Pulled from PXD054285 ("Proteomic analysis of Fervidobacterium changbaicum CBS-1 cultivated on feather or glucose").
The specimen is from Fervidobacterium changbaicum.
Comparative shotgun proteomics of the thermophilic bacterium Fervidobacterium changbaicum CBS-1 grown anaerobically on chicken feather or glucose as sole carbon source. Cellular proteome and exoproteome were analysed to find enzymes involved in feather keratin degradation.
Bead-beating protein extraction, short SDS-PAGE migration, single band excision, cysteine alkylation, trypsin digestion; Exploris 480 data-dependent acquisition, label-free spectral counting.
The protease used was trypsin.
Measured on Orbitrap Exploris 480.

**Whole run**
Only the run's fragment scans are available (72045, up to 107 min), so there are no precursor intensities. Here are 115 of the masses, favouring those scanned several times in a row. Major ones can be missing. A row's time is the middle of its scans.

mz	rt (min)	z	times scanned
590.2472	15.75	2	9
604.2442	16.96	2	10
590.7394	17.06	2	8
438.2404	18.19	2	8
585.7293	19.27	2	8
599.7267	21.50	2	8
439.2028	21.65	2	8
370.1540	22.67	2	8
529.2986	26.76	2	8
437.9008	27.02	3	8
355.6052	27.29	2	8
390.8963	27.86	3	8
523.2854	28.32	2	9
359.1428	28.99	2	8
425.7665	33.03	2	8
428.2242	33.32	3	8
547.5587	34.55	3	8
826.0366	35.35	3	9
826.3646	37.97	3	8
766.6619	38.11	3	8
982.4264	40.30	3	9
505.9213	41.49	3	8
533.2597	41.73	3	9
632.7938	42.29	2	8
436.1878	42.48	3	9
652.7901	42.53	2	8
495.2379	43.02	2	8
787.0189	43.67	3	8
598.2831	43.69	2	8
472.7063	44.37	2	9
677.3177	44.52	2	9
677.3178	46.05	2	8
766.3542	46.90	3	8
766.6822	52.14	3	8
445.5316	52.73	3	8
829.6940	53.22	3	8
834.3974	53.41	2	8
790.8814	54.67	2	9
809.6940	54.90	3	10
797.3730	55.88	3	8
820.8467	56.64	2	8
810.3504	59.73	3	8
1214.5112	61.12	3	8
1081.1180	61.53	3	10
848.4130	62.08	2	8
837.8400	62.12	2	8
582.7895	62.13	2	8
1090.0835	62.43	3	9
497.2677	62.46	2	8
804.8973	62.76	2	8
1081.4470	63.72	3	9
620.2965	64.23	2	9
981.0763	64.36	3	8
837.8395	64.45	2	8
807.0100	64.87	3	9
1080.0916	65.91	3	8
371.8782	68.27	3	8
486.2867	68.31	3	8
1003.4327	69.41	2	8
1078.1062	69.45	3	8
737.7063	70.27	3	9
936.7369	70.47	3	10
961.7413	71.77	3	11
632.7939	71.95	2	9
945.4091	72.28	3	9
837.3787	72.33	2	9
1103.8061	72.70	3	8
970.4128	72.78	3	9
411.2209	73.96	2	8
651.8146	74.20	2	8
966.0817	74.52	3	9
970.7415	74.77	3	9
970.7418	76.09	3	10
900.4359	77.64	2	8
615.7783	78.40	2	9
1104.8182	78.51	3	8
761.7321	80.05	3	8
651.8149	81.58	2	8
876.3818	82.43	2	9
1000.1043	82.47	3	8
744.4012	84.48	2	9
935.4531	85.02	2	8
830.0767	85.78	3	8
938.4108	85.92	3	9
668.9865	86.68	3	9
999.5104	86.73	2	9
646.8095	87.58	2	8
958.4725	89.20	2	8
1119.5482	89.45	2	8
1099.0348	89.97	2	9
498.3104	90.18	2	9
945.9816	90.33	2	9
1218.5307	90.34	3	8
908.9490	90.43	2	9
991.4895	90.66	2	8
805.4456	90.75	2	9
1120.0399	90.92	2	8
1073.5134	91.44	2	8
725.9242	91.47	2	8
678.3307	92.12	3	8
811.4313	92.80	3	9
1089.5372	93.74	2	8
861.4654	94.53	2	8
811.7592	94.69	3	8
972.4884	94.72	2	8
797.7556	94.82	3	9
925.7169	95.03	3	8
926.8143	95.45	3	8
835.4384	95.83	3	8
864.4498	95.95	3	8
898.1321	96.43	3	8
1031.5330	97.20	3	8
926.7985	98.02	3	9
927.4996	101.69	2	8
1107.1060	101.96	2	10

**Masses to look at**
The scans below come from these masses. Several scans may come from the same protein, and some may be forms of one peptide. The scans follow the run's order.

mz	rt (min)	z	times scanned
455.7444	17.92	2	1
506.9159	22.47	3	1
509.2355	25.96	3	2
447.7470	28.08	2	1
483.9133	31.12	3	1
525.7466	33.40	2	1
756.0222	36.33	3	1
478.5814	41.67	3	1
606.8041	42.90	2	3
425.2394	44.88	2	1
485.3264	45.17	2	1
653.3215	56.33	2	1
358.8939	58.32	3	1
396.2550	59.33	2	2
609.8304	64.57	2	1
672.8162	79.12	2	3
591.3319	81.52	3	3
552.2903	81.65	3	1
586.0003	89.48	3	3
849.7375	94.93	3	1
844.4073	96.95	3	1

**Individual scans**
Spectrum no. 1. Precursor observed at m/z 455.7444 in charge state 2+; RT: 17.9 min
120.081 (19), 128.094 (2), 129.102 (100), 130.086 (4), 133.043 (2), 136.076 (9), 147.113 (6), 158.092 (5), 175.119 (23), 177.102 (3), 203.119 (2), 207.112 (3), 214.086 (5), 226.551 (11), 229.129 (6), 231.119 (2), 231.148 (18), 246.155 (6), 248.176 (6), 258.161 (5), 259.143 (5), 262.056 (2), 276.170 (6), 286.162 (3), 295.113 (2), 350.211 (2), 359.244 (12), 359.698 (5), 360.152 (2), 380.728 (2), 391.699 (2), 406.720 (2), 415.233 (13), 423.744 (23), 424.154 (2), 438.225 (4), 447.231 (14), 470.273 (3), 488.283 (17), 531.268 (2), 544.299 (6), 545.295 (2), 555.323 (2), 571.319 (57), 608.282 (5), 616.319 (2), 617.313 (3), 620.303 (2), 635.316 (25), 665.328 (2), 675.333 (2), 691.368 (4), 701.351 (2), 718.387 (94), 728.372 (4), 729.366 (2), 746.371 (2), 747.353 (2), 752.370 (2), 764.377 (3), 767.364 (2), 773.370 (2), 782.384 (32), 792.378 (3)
Suggested sequence: KFM[Oxidation]EIAR - 99%
Fragment ions:
718.387 → y6-CH4SO
571.319 → y5-CH4SO
782.384 → y6
635.316 → y5
175.119 → y1
423.744 → p-CH4SO(2+)
120.081 → F immonium
488.283 → y4
447.231 → p-NH3(2+)
359.244 → y3
276.170 → b2
246.155 → y2
229.129 → y2-NH3
248.176 → a2
158.092 → y1-NH3
259.143 → b2-NH3
258.161 → b2-H2O
359.698 → y6-CH4SO(2+)
617.313 → y5-H2O
764.377 → y6-H2O
470.273 → y4-H2O
665.328 → b5
424.154 → int(FM[Oxidation]E)
391.699 → y6(2+)

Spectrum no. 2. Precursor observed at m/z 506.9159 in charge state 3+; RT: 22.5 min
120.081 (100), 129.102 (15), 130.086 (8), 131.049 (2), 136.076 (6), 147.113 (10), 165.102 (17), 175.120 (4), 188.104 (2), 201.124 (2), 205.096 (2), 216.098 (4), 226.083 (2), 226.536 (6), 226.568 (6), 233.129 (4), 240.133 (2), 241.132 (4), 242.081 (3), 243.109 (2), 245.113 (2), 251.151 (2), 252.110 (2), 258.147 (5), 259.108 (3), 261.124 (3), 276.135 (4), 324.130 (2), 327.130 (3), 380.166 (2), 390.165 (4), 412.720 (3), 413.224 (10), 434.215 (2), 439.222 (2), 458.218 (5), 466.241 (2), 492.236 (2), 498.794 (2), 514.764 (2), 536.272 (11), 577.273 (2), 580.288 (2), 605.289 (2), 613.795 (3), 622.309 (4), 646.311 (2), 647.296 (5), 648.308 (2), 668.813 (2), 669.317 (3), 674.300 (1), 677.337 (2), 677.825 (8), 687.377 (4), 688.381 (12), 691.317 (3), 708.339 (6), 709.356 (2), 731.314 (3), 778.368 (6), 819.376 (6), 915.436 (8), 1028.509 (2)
Suggested sequence: FQNTLHNQPYEK - 99%
Fragment ions:
120.081 → F immonium
129.102 → y1-H2O
536.272 → y4
147.113 → y1
915.436 → y7
130.086 → y1-NH3
677.825 → b11-H2O(2+)
778.368 → y6
136.076 → Y immonium
458.218 → y7(2+)
258.147 → y2-H2O
647.296 → y5-NH3
390.165 → int(PYE)
216.098 → int(NT)
622.309 → y10(2+)
233.129 → int(PY-CO)
276.135 → b2
259.108 → b2-NH3
613.795 → b10-NH3(2+)
261.124 → int(PY)
439.222 → y3
243.109 → int(QN)
1028.509 → y8
188.104 → int(NT-CO)
492.236 → b8(2+)
514.764 → y8(2+)
677.337 → y11-H2O(2+)
466.241 → int(NTLH)
251.151 → int(LH)
380.166 → int(HNQ)
252.110 → int(HN)
646.311 → y5-H2O

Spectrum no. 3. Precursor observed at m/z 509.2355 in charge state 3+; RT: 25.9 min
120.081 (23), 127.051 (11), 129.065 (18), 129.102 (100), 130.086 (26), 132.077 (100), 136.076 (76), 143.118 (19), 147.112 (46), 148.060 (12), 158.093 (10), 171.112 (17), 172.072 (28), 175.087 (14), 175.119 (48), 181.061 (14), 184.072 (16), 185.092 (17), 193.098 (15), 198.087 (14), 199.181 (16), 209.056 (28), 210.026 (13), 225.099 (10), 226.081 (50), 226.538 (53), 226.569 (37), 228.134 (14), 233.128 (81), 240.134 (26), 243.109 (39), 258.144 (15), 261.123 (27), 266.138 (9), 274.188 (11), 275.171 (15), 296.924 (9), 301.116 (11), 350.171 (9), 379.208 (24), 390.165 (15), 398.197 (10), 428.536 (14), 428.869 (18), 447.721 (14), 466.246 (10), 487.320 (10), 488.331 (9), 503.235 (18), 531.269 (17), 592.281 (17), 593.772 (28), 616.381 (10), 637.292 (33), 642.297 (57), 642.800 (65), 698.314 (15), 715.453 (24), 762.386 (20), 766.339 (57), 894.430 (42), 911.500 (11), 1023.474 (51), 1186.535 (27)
Suggested sequence: NQPYEKEEEGFR - 99%
Fragment ions:
136.076 → Y immonium
642.800 → y10(2+) 13C
766.339 → y6
642.297 → y10(2+)
1023.474 → y8
226.081 → b2-NH3
175.119 → y1
894.430 → y7
243.109 → b2
637.292 → y5
593.772 → y9(2+)
1186.535 → y9
379.208 → y3
120.081 → F immonium
503.235 → p-H2O(3+)
428.869 → y10(3+) 13C
390.165 → int(PYE)
428.536 → y10(3+)
447.721 → y7(2+)
158.093 → y1-NH3
225.099 → b2-H2O

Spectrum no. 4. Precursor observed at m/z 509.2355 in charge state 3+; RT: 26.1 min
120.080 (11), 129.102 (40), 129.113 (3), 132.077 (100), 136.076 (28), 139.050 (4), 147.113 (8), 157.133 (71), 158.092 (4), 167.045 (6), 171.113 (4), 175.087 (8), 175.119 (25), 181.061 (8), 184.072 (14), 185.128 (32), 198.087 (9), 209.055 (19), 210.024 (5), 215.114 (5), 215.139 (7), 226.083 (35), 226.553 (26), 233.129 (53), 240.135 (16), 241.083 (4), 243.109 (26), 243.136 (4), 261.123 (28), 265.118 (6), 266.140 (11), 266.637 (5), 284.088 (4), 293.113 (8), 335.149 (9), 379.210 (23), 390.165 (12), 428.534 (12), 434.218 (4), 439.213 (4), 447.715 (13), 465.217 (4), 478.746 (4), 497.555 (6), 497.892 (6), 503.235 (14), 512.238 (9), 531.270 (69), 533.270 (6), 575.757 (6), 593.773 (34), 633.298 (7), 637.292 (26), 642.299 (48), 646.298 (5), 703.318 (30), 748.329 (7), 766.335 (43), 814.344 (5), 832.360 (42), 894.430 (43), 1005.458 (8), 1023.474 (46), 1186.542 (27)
Same precursor as scan 3 and at about the same time. Shared peaks include that scan's y6, y7, y7(2+), y8, y9, y9(2+), y10(2+) and y10(3+).
Suggested sequence: NQPYEKEEEGFR - 99%
Fragment ions:
233.129 → int(PY-CO)
642.299 → y10(2+)
1023.474 → y8
894.430 → y7
766.335 → y6
226.083 → b2-NH3
593.773 → y9(2+)
136.076 → Y immonium
261.123 → int(PY)
1186.542 → y9
637.292 → y5
243.109 → b2
175.119 → y1
379.210 → y3
447.715 → y7(2+)
390.165 → int(PYE)
428.534 → y10(3+)
120.080 → F immonium
512.238 → y8(2+)
293.113 → int(YE)
1005.458 → y8-H2O
633.298 → y10-H2O(2+)
748.329 → y6-H2O
265.118 → int(YE-CO)
215.114 → a2
158.092 → y1-NH3
129.113 → R immonium

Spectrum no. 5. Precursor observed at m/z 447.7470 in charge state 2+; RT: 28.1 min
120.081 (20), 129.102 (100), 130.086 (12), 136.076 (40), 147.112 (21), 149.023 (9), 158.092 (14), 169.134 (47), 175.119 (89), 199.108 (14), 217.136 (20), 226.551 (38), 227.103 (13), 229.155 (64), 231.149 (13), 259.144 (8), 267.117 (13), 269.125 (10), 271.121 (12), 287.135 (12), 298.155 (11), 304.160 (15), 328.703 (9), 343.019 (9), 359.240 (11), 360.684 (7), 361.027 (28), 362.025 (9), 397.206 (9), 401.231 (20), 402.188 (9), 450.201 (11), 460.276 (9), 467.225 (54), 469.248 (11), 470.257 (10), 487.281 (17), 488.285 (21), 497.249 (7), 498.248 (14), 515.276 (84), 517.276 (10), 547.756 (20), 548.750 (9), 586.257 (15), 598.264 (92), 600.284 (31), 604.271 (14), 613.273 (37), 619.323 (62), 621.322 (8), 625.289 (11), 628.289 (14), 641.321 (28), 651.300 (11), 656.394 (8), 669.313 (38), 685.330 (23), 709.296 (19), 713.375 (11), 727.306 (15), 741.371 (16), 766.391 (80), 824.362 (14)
Relative to scan 1, this peptide measures about 15.99 Da lighter. Recurring here: scan 1's y1, y3 and y4. Moved by the same mass: scan 1's y5 to 619.323, y6 to 766.391.
Suggested sequence: KFMEIAR - 99%
Fragment ions:
175.119 → y1
766.391 → y6
619.323 → y5
488.285 → y4
120.081 → F immonium
158.092 → y1-NH3
359.240 → y3
259.144 → b2-NH3
Probable co-eluting peptide: LMRNPEMYER, 3+, precursor 446.88. Ions: y2 304.160, b3 401.231, y3 467.225, b4 515.276, y4 598.264, y5 727.306, b6 741.371, y6 824.362

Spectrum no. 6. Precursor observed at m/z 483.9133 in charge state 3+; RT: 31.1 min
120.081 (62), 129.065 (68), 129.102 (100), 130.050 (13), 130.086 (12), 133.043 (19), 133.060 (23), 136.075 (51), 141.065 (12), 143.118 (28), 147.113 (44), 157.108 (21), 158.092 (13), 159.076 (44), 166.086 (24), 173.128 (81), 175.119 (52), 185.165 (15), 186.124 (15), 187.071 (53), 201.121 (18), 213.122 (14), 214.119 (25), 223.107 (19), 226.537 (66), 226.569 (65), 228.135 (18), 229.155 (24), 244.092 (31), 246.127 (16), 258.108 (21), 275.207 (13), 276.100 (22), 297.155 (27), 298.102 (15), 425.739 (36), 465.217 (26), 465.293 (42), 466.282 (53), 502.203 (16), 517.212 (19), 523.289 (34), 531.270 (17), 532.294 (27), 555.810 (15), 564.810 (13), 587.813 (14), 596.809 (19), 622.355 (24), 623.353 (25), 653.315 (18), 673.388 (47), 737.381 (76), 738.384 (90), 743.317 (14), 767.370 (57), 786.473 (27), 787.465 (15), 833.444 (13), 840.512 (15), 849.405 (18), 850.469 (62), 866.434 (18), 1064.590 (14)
Suggested sequence: AGEEGGVLDVTM[Oxidation]KK - 99%
Fragment ions:
129.102 → y1-H2O
737.381 → y6
129.065 → b2
850.469 → y7
673.388 → y6-CH4SO
147.113 → y1
425.739 → y7(2+)
523.289 → y4
244.092 → int(EGG)
786.473 → y7-CH4SO
532.294 → y10(2+)
214.119 → int(GGV)
622.355 → y5
258.108 → b3
596.809 → y11(2+)
587.813 → y11-H2O(2+)
833.444 → y7-NH3
275.207 → y2
130.086 → y1-NH3

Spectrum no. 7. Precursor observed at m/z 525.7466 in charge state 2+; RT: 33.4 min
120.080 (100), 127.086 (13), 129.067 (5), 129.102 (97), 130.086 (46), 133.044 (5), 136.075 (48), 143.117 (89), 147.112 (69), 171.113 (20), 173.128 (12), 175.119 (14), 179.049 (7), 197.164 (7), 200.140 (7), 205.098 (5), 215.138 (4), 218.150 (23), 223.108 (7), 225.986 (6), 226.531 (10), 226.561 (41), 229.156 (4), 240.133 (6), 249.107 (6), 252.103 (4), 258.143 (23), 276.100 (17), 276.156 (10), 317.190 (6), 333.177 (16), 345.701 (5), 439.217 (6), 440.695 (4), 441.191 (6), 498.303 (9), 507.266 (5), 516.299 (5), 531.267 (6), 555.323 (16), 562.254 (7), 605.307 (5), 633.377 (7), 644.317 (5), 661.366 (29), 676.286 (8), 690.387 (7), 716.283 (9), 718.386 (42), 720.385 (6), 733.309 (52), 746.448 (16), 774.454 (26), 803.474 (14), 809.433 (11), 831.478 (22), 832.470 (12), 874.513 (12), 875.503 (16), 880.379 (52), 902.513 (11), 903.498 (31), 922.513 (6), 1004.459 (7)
Suggested sequence: GIFGNNDGEK - 99%
Fragment ions:
120.080 → F immonium
129.102 → y1-H2O
143.117 → a2
147.112 → y1
733.309 → y7
880.379 → y8
130.086 → y1-NH3
258.143 → y2-H2O
171.113 → b2
333.177 → y3
276.156 → y2
716.283 → y7-NH3
676.286 → y6
205.098 → int(FG)
440.695 → y8(2+)

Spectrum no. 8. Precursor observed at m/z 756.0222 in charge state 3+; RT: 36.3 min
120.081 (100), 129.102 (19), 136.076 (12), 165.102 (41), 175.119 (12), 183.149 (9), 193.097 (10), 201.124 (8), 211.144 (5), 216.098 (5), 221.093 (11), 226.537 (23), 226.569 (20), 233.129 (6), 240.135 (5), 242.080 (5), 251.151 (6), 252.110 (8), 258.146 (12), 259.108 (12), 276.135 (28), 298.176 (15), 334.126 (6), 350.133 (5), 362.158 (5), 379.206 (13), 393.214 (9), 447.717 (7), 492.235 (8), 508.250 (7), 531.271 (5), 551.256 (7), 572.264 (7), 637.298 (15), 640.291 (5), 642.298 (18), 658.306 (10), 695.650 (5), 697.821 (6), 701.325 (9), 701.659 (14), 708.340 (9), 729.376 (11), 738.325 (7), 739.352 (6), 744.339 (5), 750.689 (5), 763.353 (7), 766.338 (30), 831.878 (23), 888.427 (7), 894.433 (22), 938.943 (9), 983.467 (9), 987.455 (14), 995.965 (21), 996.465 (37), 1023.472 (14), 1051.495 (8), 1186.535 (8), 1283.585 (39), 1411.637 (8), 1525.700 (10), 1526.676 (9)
Relative to scan 3, the neutral mass is about 740.36 Da heavier. Recurring here: scan 3's y3, y5, y6, y7, y7(2+), y8, y9 and y10(2+). Moved by the same mass: scan 3's b2 to 983.467 (b8 here).
Suggested sequence: FQNTLHNQPYEKEEEGFR - 99%
Fragment ions:
120.081 → F immonium
1283.585 → y10
996.465 → y16(2+) 13C
766.338 → y6
276.135 → b2
831.878 → y13(2+)
894.433 → y7
995.965 → y16(2+)
642.298 → y10(2+)
637.298 → y5
1023.472 → y8
987.455 → y16-NH3(2+)
379.206 → y3
258.146 → int(EK)
136.076 → Y immonium
259.108 → b2-NH3
175.119 → y1
1525.700 → y12
938.943 → y15(2+)
983.467 → b8
492.235 → b8(2+)
1051.495 → y17-NH3(2+)
1186.535 → y9
252.110 → int(HN)
1411.637 → y11
508.250 → y4
447.717 → y7(2+)
763.353 → y12(2+)
888.427 → y14(2+)
251.151 → int(LH)
697.821 → y11-NH3(2+)
240.135 → int(EK-H2O)
216.098 → int(NT)

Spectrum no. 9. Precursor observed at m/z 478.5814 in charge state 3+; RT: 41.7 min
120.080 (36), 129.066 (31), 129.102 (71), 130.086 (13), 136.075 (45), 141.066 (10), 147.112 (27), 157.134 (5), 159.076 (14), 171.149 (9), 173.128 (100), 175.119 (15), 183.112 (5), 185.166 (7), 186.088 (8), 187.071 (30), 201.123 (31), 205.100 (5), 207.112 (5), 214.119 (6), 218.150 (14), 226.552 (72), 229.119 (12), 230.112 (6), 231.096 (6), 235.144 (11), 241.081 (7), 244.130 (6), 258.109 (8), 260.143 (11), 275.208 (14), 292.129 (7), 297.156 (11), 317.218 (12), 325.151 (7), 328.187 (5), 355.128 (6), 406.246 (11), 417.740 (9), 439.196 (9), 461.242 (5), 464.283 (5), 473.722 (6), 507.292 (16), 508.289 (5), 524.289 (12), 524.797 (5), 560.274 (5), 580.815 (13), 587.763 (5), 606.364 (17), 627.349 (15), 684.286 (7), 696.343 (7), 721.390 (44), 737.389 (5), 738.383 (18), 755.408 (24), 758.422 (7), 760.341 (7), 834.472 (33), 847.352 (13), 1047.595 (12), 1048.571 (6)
Against scan 6, this peptide measures about 16.00 Da lighter. The peaks in common include scan 6's b2, b3, y1 and y2. Shifted by that mass, divided by the ion's charge: scan 6's y4 to 507.292, y5 to 606.364, y6 to 721.390, y7 to 834.472, y7(2+) to 417.740.
Suggested sequence: AGEEGGVLDVTMKK - 99%
Fragment ions:
129.102 → y1-H2O
721.390 → y6
834.472 → y7
129.066 → b2
147.112 → y1
606.364 → y5
507.292 → y4
275.208 → y2
130.086 → y1-NH3
524.289 → y10(2+)
1047.595 → y10
406.246 → y3
417.740 → y7(2+)
258.109 → b3
214.119 → int(GGV)
230.112 → a3
328.187 → int(VLD)
Probable co-eluting peptide: TVQYFVAK, 2+, precursor 478.27. Ions: b2 201.123, y2 218.150, y3 317.218, y4 464.283, y5 627.349, b6 738.383, y6 755.408

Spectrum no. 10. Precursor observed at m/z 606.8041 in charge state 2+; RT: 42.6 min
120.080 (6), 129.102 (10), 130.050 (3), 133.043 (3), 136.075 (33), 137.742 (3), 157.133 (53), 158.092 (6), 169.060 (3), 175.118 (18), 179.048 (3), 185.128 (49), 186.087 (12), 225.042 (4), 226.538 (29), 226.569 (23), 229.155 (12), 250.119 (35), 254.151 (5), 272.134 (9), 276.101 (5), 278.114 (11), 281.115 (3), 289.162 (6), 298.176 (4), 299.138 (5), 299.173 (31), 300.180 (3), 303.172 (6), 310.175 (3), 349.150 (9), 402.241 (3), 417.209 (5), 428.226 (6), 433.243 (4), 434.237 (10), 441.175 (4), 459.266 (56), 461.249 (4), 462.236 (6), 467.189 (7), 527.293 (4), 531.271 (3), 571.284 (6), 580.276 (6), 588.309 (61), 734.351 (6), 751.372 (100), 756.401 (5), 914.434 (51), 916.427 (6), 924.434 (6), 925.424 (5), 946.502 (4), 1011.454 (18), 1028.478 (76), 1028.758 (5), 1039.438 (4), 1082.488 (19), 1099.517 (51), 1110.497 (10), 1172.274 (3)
Suggested sequence: IANYYEGINR - 99%
Fragment ions:
751.372 → y6
1028.478 → y8
588.309 → y5
459.266 → y4
157.133 → a2
914.434 → y7
1099.517 → y9
185.128 → b2
250.119 → int(NY-CO)
136.075 → Y immonium
299.173 → b3
1082.488 → y9-NH3
175.118 → y1
1011.454 → y8-NH3
186.087 → int(AN)
278.114 → int(NY)
434.237 → a4
349.150 → int(ANY)
272.134 → y2-NH3
289.162 → y2
734.351 → y6-NH3
158.092 → y1-NH3
571.284 → y5-NH3
462.236 → b4
441.175 → int(NYY)
402.241 → y3

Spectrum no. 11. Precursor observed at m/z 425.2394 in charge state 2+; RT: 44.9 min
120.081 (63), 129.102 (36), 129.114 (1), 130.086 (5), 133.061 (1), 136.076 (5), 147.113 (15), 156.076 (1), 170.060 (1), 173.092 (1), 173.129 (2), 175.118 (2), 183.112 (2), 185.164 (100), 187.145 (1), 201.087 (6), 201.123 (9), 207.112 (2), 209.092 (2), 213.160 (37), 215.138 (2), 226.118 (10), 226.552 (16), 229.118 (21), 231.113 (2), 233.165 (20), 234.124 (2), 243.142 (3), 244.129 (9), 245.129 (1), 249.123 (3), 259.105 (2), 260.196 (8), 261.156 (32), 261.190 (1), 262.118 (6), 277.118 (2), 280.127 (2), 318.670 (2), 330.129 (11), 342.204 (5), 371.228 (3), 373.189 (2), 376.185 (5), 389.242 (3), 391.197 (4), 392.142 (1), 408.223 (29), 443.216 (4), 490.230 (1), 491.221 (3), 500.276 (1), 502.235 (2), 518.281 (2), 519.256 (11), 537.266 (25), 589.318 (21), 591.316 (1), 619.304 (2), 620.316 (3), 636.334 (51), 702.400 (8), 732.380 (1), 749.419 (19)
Suggested sequence: FLAEEIK - 99%
Fragment ions:
120.081 → F immonium
129.102 → y1-H2O
261.156 → b2
589.318 → y5
233.165 → a2
147.113 → y1
330.129 → int(AEE)
702.400 → y6
260.196 → y2
130.086 → y1-NH3
443.216 → int(LAEE)
371.228 → y3-H2O
389.242 → y3
518.281 → y4
500.276 → y4-H2O

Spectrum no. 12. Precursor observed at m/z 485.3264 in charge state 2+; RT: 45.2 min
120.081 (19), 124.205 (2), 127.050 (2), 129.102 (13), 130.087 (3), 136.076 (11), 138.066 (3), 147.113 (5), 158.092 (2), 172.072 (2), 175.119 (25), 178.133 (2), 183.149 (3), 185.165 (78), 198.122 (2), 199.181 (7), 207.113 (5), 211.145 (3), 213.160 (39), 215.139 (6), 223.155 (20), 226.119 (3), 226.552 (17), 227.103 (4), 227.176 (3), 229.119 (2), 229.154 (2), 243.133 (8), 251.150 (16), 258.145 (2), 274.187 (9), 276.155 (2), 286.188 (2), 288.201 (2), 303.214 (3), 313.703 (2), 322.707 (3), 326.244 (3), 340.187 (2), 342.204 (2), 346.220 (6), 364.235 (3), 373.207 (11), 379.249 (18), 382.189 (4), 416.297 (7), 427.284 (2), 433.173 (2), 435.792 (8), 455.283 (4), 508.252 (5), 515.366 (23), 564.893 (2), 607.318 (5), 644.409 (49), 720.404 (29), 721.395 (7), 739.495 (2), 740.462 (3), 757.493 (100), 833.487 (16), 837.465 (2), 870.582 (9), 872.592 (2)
Suggested sequence: LVIELVRK - 70%; else VLIELVRK - 5%; else something else - 25%
These differ by one swap of neighbours.
Fragment ions (first sequence):
757.493 → y6
185.165 → a2
644.409 → y5
213.160 → b2
515.366 → y4
379.249 → y6(2+)
129.102 → y1-H2O
243.133 → int(IE)
215.139 → int(IE-CO)
147.113 → y1
455.283 → b4
303.214 → y2
130.087 → y1-NH3
740.462 → y6-NH3
322.707 → y5(2+)
326.244 → b3
286.188 → y2-NH3
342.204 → int(VIE)
313.703 → y5-H2O(2+)

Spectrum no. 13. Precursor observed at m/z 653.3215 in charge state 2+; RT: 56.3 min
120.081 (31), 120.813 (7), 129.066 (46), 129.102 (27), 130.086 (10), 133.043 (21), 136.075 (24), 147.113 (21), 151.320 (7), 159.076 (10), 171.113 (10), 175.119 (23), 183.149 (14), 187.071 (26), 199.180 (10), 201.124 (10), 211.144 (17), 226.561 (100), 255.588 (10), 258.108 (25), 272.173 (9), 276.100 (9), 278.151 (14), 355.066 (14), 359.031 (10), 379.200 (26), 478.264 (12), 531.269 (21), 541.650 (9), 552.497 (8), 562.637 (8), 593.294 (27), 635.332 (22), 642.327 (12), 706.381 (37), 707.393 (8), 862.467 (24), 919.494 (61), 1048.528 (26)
Compared with scan 9, the neutral mass is about 128.09 Da lighter. Recurring here: that scan's b2, b3 and y1. Moved by the same mass: scan 9's y3 to 278.151 (y2 here), y4 to 379.200 (y3 here), y5 to 478.264 (y4 here), y6 to 593.294 (y5 here), y7 to 706.381 (y6 here).
Suggested sequence: AGEEGGVLDVTMK - 99%
Fragment ions:
919.494 → y9
129.066 → b2
706.381 → y6
129.102 → y1-H2O
593.294 → y5
379.200 → y3
1048.528 → y10
187.071 → int(GE)
258.108 → b3
862.467 → y8
147.113 → y1
278.151 → y2
478.264 → y4
159.076 → int(GE-CO)
201.124 → int(VT)
130.086 → y1-NH3

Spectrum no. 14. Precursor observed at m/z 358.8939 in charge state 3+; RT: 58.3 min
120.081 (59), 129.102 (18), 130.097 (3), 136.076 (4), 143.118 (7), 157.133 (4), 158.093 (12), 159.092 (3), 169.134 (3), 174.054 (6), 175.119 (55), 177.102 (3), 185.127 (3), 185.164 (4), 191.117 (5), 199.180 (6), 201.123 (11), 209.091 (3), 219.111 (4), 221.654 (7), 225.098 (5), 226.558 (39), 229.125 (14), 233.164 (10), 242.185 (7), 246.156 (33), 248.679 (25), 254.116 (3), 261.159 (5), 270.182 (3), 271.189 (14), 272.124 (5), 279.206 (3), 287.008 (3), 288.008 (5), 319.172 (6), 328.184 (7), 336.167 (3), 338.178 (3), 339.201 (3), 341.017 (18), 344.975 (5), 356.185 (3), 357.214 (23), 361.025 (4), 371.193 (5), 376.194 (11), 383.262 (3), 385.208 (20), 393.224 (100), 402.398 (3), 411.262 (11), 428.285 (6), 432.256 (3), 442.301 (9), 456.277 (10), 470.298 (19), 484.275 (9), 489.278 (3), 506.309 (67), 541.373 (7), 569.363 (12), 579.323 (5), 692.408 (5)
Suggested sequence: LKDIVLFAR - 99%
Fragment ions:
393.224 → y3
506.309 → y4
120.081 → F immonium
175.119 → y1
246.156 → y2
357.214 → b3
470.298 → b4
229.125 → y2-NH3
569.363 → b5
158.093 → y1-NH3
376.194 → y3-NH3
233.164 → int(LF-CO)
442.301 → a4
242.185 → b2
328.184 → int(DIV)
541.373 → a5
261.159 → int(LF)
191.117 → int(FA-CO)
219.111 → int(FA)
339.201 → b3-H2O
489.278 → y4-NH3

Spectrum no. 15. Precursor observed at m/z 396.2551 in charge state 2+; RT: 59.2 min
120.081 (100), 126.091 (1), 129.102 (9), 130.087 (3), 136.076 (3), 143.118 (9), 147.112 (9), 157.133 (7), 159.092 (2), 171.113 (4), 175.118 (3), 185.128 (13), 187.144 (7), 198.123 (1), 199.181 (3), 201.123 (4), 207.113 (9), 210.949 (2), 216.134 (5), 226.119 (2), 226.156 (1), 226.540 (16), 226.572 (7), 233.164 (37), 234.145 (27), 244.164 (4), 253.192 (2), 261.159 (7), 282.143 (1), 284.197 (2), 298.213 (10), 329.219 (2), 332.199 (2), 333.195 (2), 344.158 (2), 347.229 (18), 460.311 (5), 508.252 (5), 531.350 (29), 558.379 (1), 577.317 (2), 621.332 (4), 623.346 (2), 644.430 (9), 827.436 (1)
Suggested sequence: FLAIISK - 60%; else FIAIISK - 35%
I/L variants: identical fragment masses.
Fragment ions (first sequence):
120.081 → F immonium
233.164 → a2
531.350 → y5
234.145 → y2
347.229 → y3
185.128 → int(LA)
298.213 → int(LAI)
129.102 → y1-H2O
644.430 → y6
147.112 → y1
261.159 → b2
157.133 → int(LA-CO)
216.134 → y2-H2O
460.311 → y4
201.123 → int(IS)
130.087 → y1-NH3
332.199 → b3
329.219 → y3-H2O

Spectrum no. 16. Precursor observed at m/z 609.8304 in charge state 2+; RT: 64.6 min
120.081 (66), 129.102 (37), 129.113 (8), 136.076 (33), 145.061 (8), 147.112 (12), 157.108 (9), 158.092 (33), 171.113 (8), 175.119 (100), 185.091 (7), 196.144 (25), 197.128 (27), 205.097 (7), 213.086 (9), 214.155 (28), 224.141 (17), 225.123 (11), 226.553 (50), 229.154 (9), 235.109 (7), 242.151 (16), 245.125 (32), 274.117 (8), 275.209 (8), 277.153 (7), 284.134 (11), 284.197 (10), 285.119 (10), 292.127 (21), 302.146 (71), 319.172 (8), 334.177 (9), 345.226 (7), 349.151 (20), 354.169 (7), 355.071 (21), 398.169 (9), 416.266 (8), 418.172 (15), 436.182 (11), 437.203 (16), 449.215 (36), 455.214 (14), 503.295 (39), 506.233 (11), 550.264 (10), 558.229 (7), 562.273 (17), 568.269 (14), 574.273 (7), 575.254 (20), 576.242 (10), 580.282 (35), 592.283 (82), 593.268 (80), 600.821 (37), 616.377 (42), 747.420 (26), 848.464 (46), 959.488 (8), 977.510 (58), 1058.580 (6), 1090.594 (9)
Suggested sequence: QLETMISAGLR - 99%
Fragment ions:
175.119 → y1
977.510 → y9
848.464 → y8
616.377 → y6
503.295 → y5
600.821 → p-H2O(2+)
158.092 → y1-NH3
214.155 → a2
747.420 → y7
224.141 → b2-H2O
242.151 → b2
455.214 → b4-NH3
225.123 → b2-NH3
157.108 → y1-H2O
1090.594 → y10
129.113 → R immonium
959.488 → y9-H2O
416.266 → y4
354.169 → b3-NH3
345.226 → y3

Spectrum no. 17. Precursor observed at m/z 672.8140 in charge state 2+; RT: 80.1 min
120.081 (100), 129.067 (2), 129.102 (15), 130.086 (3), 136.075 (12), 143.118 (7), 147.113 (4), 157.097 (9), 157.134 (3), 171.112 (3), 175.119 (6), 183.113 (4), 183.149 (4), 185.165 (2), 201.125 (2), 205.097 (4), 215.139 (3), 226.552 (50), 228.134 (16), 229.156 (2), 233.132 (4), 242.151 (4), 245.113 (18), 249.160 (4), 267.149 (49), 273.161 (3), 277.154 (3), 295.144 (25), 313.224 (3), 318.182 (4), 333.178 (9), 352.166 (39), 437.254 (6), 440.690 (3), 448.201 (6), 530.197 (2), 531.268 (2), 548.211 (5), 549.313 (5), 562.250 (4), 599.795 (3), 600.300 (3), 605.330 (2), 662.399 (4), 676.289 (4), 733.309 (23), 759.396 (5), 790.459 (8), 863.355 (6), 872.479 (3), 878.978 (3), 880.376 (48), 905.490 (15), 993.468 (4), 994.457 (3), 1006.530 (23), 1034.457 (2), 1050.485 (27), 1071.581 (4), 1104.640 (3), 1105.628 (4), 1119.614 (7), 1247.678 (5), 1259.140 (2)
Against scan 7, the neutral mass is about 294.13 Da heavier. Shared peaks include that scan's y1, y3, y6, y7, y8 and y8(2+).
Suggested sequence: FFGIFGNNDGEK - 99%
Fragment ions:
120.081 → F immonium
267.149 → a2
880.376 → y8
352.166 → b3
1050.485 → y10
295.144 → b2
733.309 → y7
129.102 → y1-H2O
333.178 → y3
143.118 → int(GI-CO)
448.201 → y4
863.355 → y8-NH3
147.113 → y1
318.182 → int(FGI)
562.250 → y5
676.289 → y6
993.468 → y9
205.097 → int(FG)
440.690 → y8(2+)
994.457 → b9-H2O
130.086 → y1-NH3
171.112 → int(GI)

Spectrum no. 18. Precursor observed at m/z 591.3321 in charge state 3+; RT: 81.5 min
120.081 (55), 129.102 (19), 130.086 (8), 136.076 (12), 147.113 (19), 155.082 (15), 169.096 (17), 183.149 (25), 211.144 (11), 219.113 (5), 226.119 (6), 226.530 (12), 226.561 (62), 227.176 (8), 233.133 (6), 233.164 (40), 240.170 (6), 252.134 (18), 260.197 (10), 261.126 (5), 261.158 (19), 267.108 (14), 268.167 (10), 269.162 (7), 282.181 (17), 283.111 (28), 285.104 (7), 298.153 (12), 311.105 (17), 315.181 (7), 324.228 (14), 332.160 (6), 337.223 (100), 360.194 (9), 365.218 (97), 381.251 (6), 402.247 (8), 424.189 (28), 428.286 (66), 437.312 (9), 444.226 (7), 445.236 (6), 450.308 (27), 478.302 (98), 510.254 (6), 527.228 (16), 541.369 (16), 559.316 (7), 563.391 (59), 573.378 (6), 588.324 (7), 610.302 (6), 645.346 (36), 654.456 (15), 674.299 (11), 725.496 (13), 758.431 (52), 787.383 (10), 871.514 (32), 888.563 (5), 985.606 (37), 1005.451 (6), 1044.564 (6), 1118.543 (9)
Suggested sequence: IFLM[Oxidation]HEPYALLPAIK - 99%
Fragment ions:
428.286 → y4
120.081 → F immonium
233.164 → a2
985.606 → y9
871.514 → y8-NH3
129.102 → y1-H2O
147.113 → y1
261.158 → b2
282.181 → int(LPA)
541.369 → y5
527.228 → int(LM[Oxidation]HE)
654.456 → y6
324.228 → int(LLP)
725.496 → y7
136.076 → Y immonium
260.197 → y2
787.383 → b6
1118.543 → b9
130.086 → y1-NH3
332.160 → int(PYA)
888.563 → y8

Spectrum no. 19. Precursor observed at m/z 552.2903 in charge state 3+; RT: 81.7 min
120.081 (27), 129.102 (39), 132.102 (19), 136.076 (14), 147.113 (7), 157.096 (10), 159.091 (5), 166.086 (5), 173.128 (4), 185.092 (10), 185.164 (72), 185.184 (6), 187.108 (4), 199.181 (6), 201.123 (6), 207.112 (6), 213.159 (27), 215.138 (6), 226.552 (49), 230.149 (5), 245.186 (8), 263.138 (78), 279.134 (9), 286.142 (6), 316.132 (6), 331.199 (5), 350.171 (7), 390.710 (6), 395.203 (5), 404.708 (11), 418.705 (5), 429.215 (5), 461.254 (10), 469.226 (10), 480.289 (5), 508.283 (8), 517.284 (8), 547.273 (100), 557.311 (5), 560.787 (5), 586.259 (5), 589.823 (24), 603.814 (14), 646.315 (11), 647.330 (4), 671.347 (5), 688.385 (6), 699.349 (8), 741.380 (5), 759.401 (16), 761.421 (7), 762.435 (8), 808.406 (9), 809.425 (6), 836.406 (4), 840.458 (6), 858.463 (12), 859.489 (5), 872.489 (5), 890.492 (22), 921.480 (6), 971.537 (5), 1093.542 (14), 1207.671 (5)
Suggested sequence: GVTHIYHLGDIVSPF - 99%
Fragment ions:
547.273 → b10(2+)
263.138 → y2
185.164 → int(IV-CO)
129.102 → a2
213.159 → int(IV)
120.081 → F immonium
603.814 → b11(2+)
136.076 → Y immonium
1093.542 → b10
404.708 → b7(2+)
185.092 → int(SP)
157.096 → b2
461.254 → b8(2+)
808.406 → b7
508.283 → b5
350.171 → y3
201.123 → int(VT)
921.480 → b8
166.086 → y1
230.149 → a3
671.347 → b6
395.203 → b4
480.289 → a5
173.128 → int(VT-CO)
187.108 → int(VS)

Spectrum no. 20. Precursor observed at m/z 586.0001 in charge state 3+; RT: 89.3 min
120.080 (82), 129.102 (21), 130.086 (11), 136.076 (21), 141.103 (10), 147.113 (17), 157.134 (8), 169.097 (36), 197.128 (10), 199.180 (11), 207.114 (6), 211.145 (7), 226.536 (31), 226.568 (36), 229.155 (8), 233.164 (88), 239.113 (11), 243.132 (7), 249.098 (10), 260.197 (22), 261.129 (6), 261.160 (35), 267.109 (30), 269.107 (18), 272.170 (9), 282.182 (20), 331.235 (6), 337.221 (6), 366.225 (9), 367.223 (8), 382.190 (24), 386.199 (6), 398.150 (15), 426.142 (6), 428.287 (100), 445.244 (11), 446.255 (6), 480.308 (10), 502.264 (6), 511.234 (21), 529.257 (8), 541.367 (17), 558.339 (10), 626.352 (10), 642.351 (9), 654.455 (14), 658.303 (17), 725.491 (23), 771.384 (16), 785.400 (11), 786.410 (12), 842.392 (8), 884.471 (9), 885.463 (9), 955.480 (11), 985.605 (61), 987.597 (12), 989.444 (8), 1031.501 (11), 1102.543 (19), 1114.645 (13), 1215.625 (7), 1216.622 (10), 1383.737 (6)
Relative to scan 18, this peptide measures about 16.00 Da lighter. Shared peaks include scan 18's b2, y1, y2, y4, y5, y6, y7 and y9. Shifted by that mass: scan 18's b6 to 771.384, b9 to 1102.543.
Suggested sequence: IFLMHEPYALLPAIK - 99%
Fragment ions:
428.287 → y4
233.164 → a2
120.080 → F immonium
985.605 → y9
169.097 → int(PA)
261.160 → b2
267.109 → int(HE)
382.190 → int(LMH)
725.491 → y7
260.197 → y2
136.076 → Y immonium
129.102 → y1-H2O
511.234 → int(LMHE)
282.182 → int(LPA)
1102.543 → b9
269.107 → int(MH)
147.113 → y1
541.367 → y5
771.384 → b6
398.150 → int(MHE)
654.455 → y6
1114.645 → y10
130.086 → y1-NH3
1031.501 → b8
445.244 → int(PYAL)
239.113 → int(HE-CO)
141.103 → int(PA-CO)
1216.622 → b10 13C
249.098 → int(HE-H2O)
626.352 → y11(2+)
642.351 → b5
529.257 → int(FLMH)
211.145 → int(LP)
1215.625 → b10
386.199 → b6(2+)
331.235 → y3

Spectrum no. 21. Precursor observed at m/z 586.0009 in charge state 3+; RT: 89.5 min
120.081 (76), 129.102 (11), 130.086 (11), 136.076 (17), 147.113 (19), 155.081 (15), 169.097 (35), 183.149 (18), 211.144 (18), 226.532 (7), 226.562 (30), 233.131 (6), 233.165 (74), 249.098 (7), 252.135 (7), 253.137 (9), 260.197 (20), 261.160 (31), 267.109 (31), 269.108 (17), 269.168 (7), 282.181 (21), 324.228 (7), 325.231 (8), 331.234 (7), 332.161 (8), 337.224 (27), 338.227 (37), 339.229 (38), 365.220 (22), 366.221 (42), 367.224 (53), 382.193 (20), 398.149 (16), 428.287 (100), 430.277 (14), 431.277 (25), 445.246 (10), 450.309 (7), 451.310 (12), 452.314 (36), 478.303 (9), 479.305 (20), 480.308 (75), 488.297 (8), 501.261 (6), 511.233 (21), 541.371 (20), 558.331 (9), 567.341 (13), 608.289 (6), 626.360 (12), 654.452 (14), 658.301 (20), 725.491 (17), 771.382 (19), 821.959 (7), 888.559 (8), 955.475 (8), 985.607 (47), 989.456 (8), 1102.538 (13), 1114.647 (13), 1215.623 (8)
The same precursor as scan 20 and at about the same time. Recurring here: scan 20's y3, y4, y5, y6, y7, y9, y10 and y11(2+).
Suggested sequence: IFLMHEPYALLPAIK - 99%
Fragment ions:
428.287 → y4
120.081 → F immonium
233.165 → a2
985.607 → y9
261.160 → b2
282.181 → int(LPA)
511.233 → int(LMHE)
382.193 → int(LMH)
541.371 → y5
260.197 → y2
771.382 → b6
147.113 → y1
725.491 → y7
136.076 → Y immonium
398.149 → int(MHE)
654.452 → y6
1102.538 → b9
1114.647 → y10
626.360 → y11(2+)
130.086 → y1-NH3
129.102 → y1-H2O
445.246 → int(PYAL)
558.331 → int(PYALL)
332.161 → int(PYA)
1215.623 → b10
888.559 → y8
331.234 → y3
324.228 → int(LLP)
821.959 → y14(2+)

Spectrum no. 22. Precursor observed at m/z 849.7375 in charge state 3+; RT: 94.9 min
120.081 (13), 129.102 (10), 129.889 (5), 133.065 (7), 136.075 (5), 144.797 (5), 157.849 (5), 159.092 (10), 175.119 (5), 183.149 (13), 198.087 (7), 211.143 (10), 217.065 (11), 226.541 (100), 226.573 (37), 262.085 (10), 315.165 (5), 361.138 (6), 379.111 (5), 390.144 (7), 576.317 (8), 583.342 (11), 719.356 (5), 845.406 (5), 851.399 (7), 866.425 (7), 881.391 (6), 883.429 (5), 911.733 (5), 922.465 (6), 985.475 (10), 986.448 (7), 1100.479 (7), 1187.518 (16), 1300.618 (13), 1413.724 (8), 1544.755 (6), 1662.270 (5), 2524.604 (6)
Suggested sequence: M[Oxidation]NQSNLLWMIISDSHDNISNAK - 90%
Fragment ions:
1187.518 → y11
1300.618 → y12
129.102 → y1-H2O
262.085 → b2
985.475 → y9
159.092 → W immonium
1413.724 → y13
986.448 → b8-NH3
198.087 → b2-CH4SO
390.144 → b3
1100.479 → y10
922.465 → y16(2+)
1544.755 → y14
315.165 → y3-NH3

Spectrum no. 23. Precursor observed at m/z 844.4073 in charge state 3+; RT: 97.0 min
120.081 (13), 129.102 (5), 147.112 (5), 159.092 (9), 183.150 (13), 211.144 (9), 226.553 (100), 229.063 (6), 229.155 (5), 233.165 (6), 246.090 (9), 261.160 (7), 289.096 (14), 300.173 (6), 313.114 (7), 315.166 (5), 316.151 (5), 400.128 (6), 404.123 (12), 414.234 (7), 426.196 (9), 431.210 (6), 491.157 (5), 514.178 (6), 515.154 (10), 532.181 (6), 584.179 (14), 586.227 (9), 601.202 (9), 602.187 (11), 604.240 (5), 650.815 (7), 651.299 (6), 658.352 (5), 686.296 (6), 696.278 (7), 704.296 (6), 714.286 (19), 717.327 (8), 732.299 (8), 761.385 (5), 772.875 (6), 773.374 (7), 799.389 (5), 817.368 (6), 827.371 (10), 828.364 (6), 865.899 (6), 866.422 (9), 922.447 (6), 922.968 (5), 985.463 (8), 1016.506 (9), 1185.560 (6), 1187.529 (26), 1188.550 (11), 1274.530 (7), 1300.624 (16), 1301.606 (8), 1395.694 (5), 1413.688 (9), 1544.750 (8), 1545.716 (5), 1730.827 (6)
Compared with scan 22, the neutral mass is about 15.99 Da lighter. The peaks in common include that scan's y9, y11, y12, y14 and y16(2+). Shifted by that mass: scan 22's b2 to 246.090.
Suggested sequence: MNQSNLLWMIISDSHDNISNAK - 90%
Fragment ions:
1187.529 → y11
1300.624 → y12
246.090 → b2
159.092 → W immonium
1413.688 → y13
1544.750 → y14
985.463 → y9
773.374 → y14(2+) 13C
650.815 → y12(2+)
922.447 → y16(2+)
865.899 → y15(2+)
772.875 → y14(2+)
431.210 → int(LWM)
1730.827 → y15
229.063 → b2-NH3
315.166 → y3-NH3
761.385 → y7
316.151 → int(ISD)
147.112 → y1
1395.694 → y13-H2O
129.102 → y1-H2O

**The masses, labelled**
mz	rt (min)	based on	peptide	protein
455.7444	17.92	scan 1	KFM[Oxidation]EIAR	Phosphoesterase (A0ABX5QUK5)
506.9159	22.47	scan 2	FQNTLHNQPYEK	Phosphoesterase (A0ABX5QUK5)
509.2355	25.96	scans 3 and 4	NQPYEKEEEGFR	Phosphoesterase (A0ABX5QUK5)
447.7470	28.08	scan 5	KFMEIAR	Phosphoesterase (A0ABX5QUK5)
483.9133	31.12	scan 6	AGEEGGVLDVTM[Oxidation]KK	Type II secretion system F family protein (A0ABX5QS94)
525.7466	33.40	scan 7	GIFGNNDGEK	Phosphoesterase (A0ABX5QUK5)
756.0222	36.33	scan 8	FQNTLHNQPYEKEEEGFR	Phosphoesterase (A0ABX5QUK5)
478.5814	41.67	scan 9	AGEEGGVLDVTMKK	Type II secretion system F family protein (A0ABX5QS94)
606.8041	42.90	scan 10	IANYYEGINR	Type II secretion system F family protein (A0ABX5QS94)
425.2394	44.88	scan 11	FLAEEIK	Phosphoesterase (A0ABX5QUK5)
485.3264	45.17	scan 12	LVIELVRK (uncertain)	Lipase (A1YV97), if the peptide is right
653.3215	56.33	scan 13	AGEEGGVLDVTMK	Type II secretion system F family protein (A0ABX5QS94)
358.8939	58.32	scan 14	LKDIVLFAR	Type II secretion system F family protein (A0ABX5QS94)
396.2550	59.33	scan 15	FLAIISK (I or L uncertain)	Type II secretion system F family protein (A0ABX5QS94)
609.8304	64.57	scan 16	QLETMISAGLR	Type II secretion system F family protein (A0ABX5QS94)
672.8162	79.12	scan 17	FFGIFGNNDGEK	Phosphoesterase (A0ABX5QUK5)
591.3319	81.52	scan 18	IFLM[Oxidation]HEPYALLPAIK	Phosphoesterase (A0ABX5QUK5)
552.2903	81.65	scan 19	GVTHIYHLGDIVSPF	Phosphoesterase (A0ABX5QUK5)
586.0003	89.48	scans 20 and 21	IFLMHEPYALLPAIK	Phosphoesterase (A0ABX5QUK5)
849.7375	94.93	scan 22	M[Oxidation]NQSNLLWMIISDSHDNISNAK	Phosphoesterase (A0ABX5QUK5)
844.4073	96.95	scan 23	MNQSNLLWMIISDSHDNISNAK	Phosphoesterase (A0ABX5QUK5)

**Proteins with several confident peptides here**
- Scans 1, 2, 3, 4, 5, 7, 8, 11, 17, 18, 19, 20, 21, 22 and 23: 10 peptides of Phosphoesterase (CBS1_10060, A0ABX5QUK5). These scans cover residues 1-29, 32-46, 51-69 and 76-108 of its 164 residues.
- Scans 6, 9, 10, 13, 14, 15 and 16: 6 peptides of Type II secretion system F family protein (CBS1_05855, A0ABX5QS94). These scans cover residues 74-93, 148-171 and 311-317 of its 413 residues.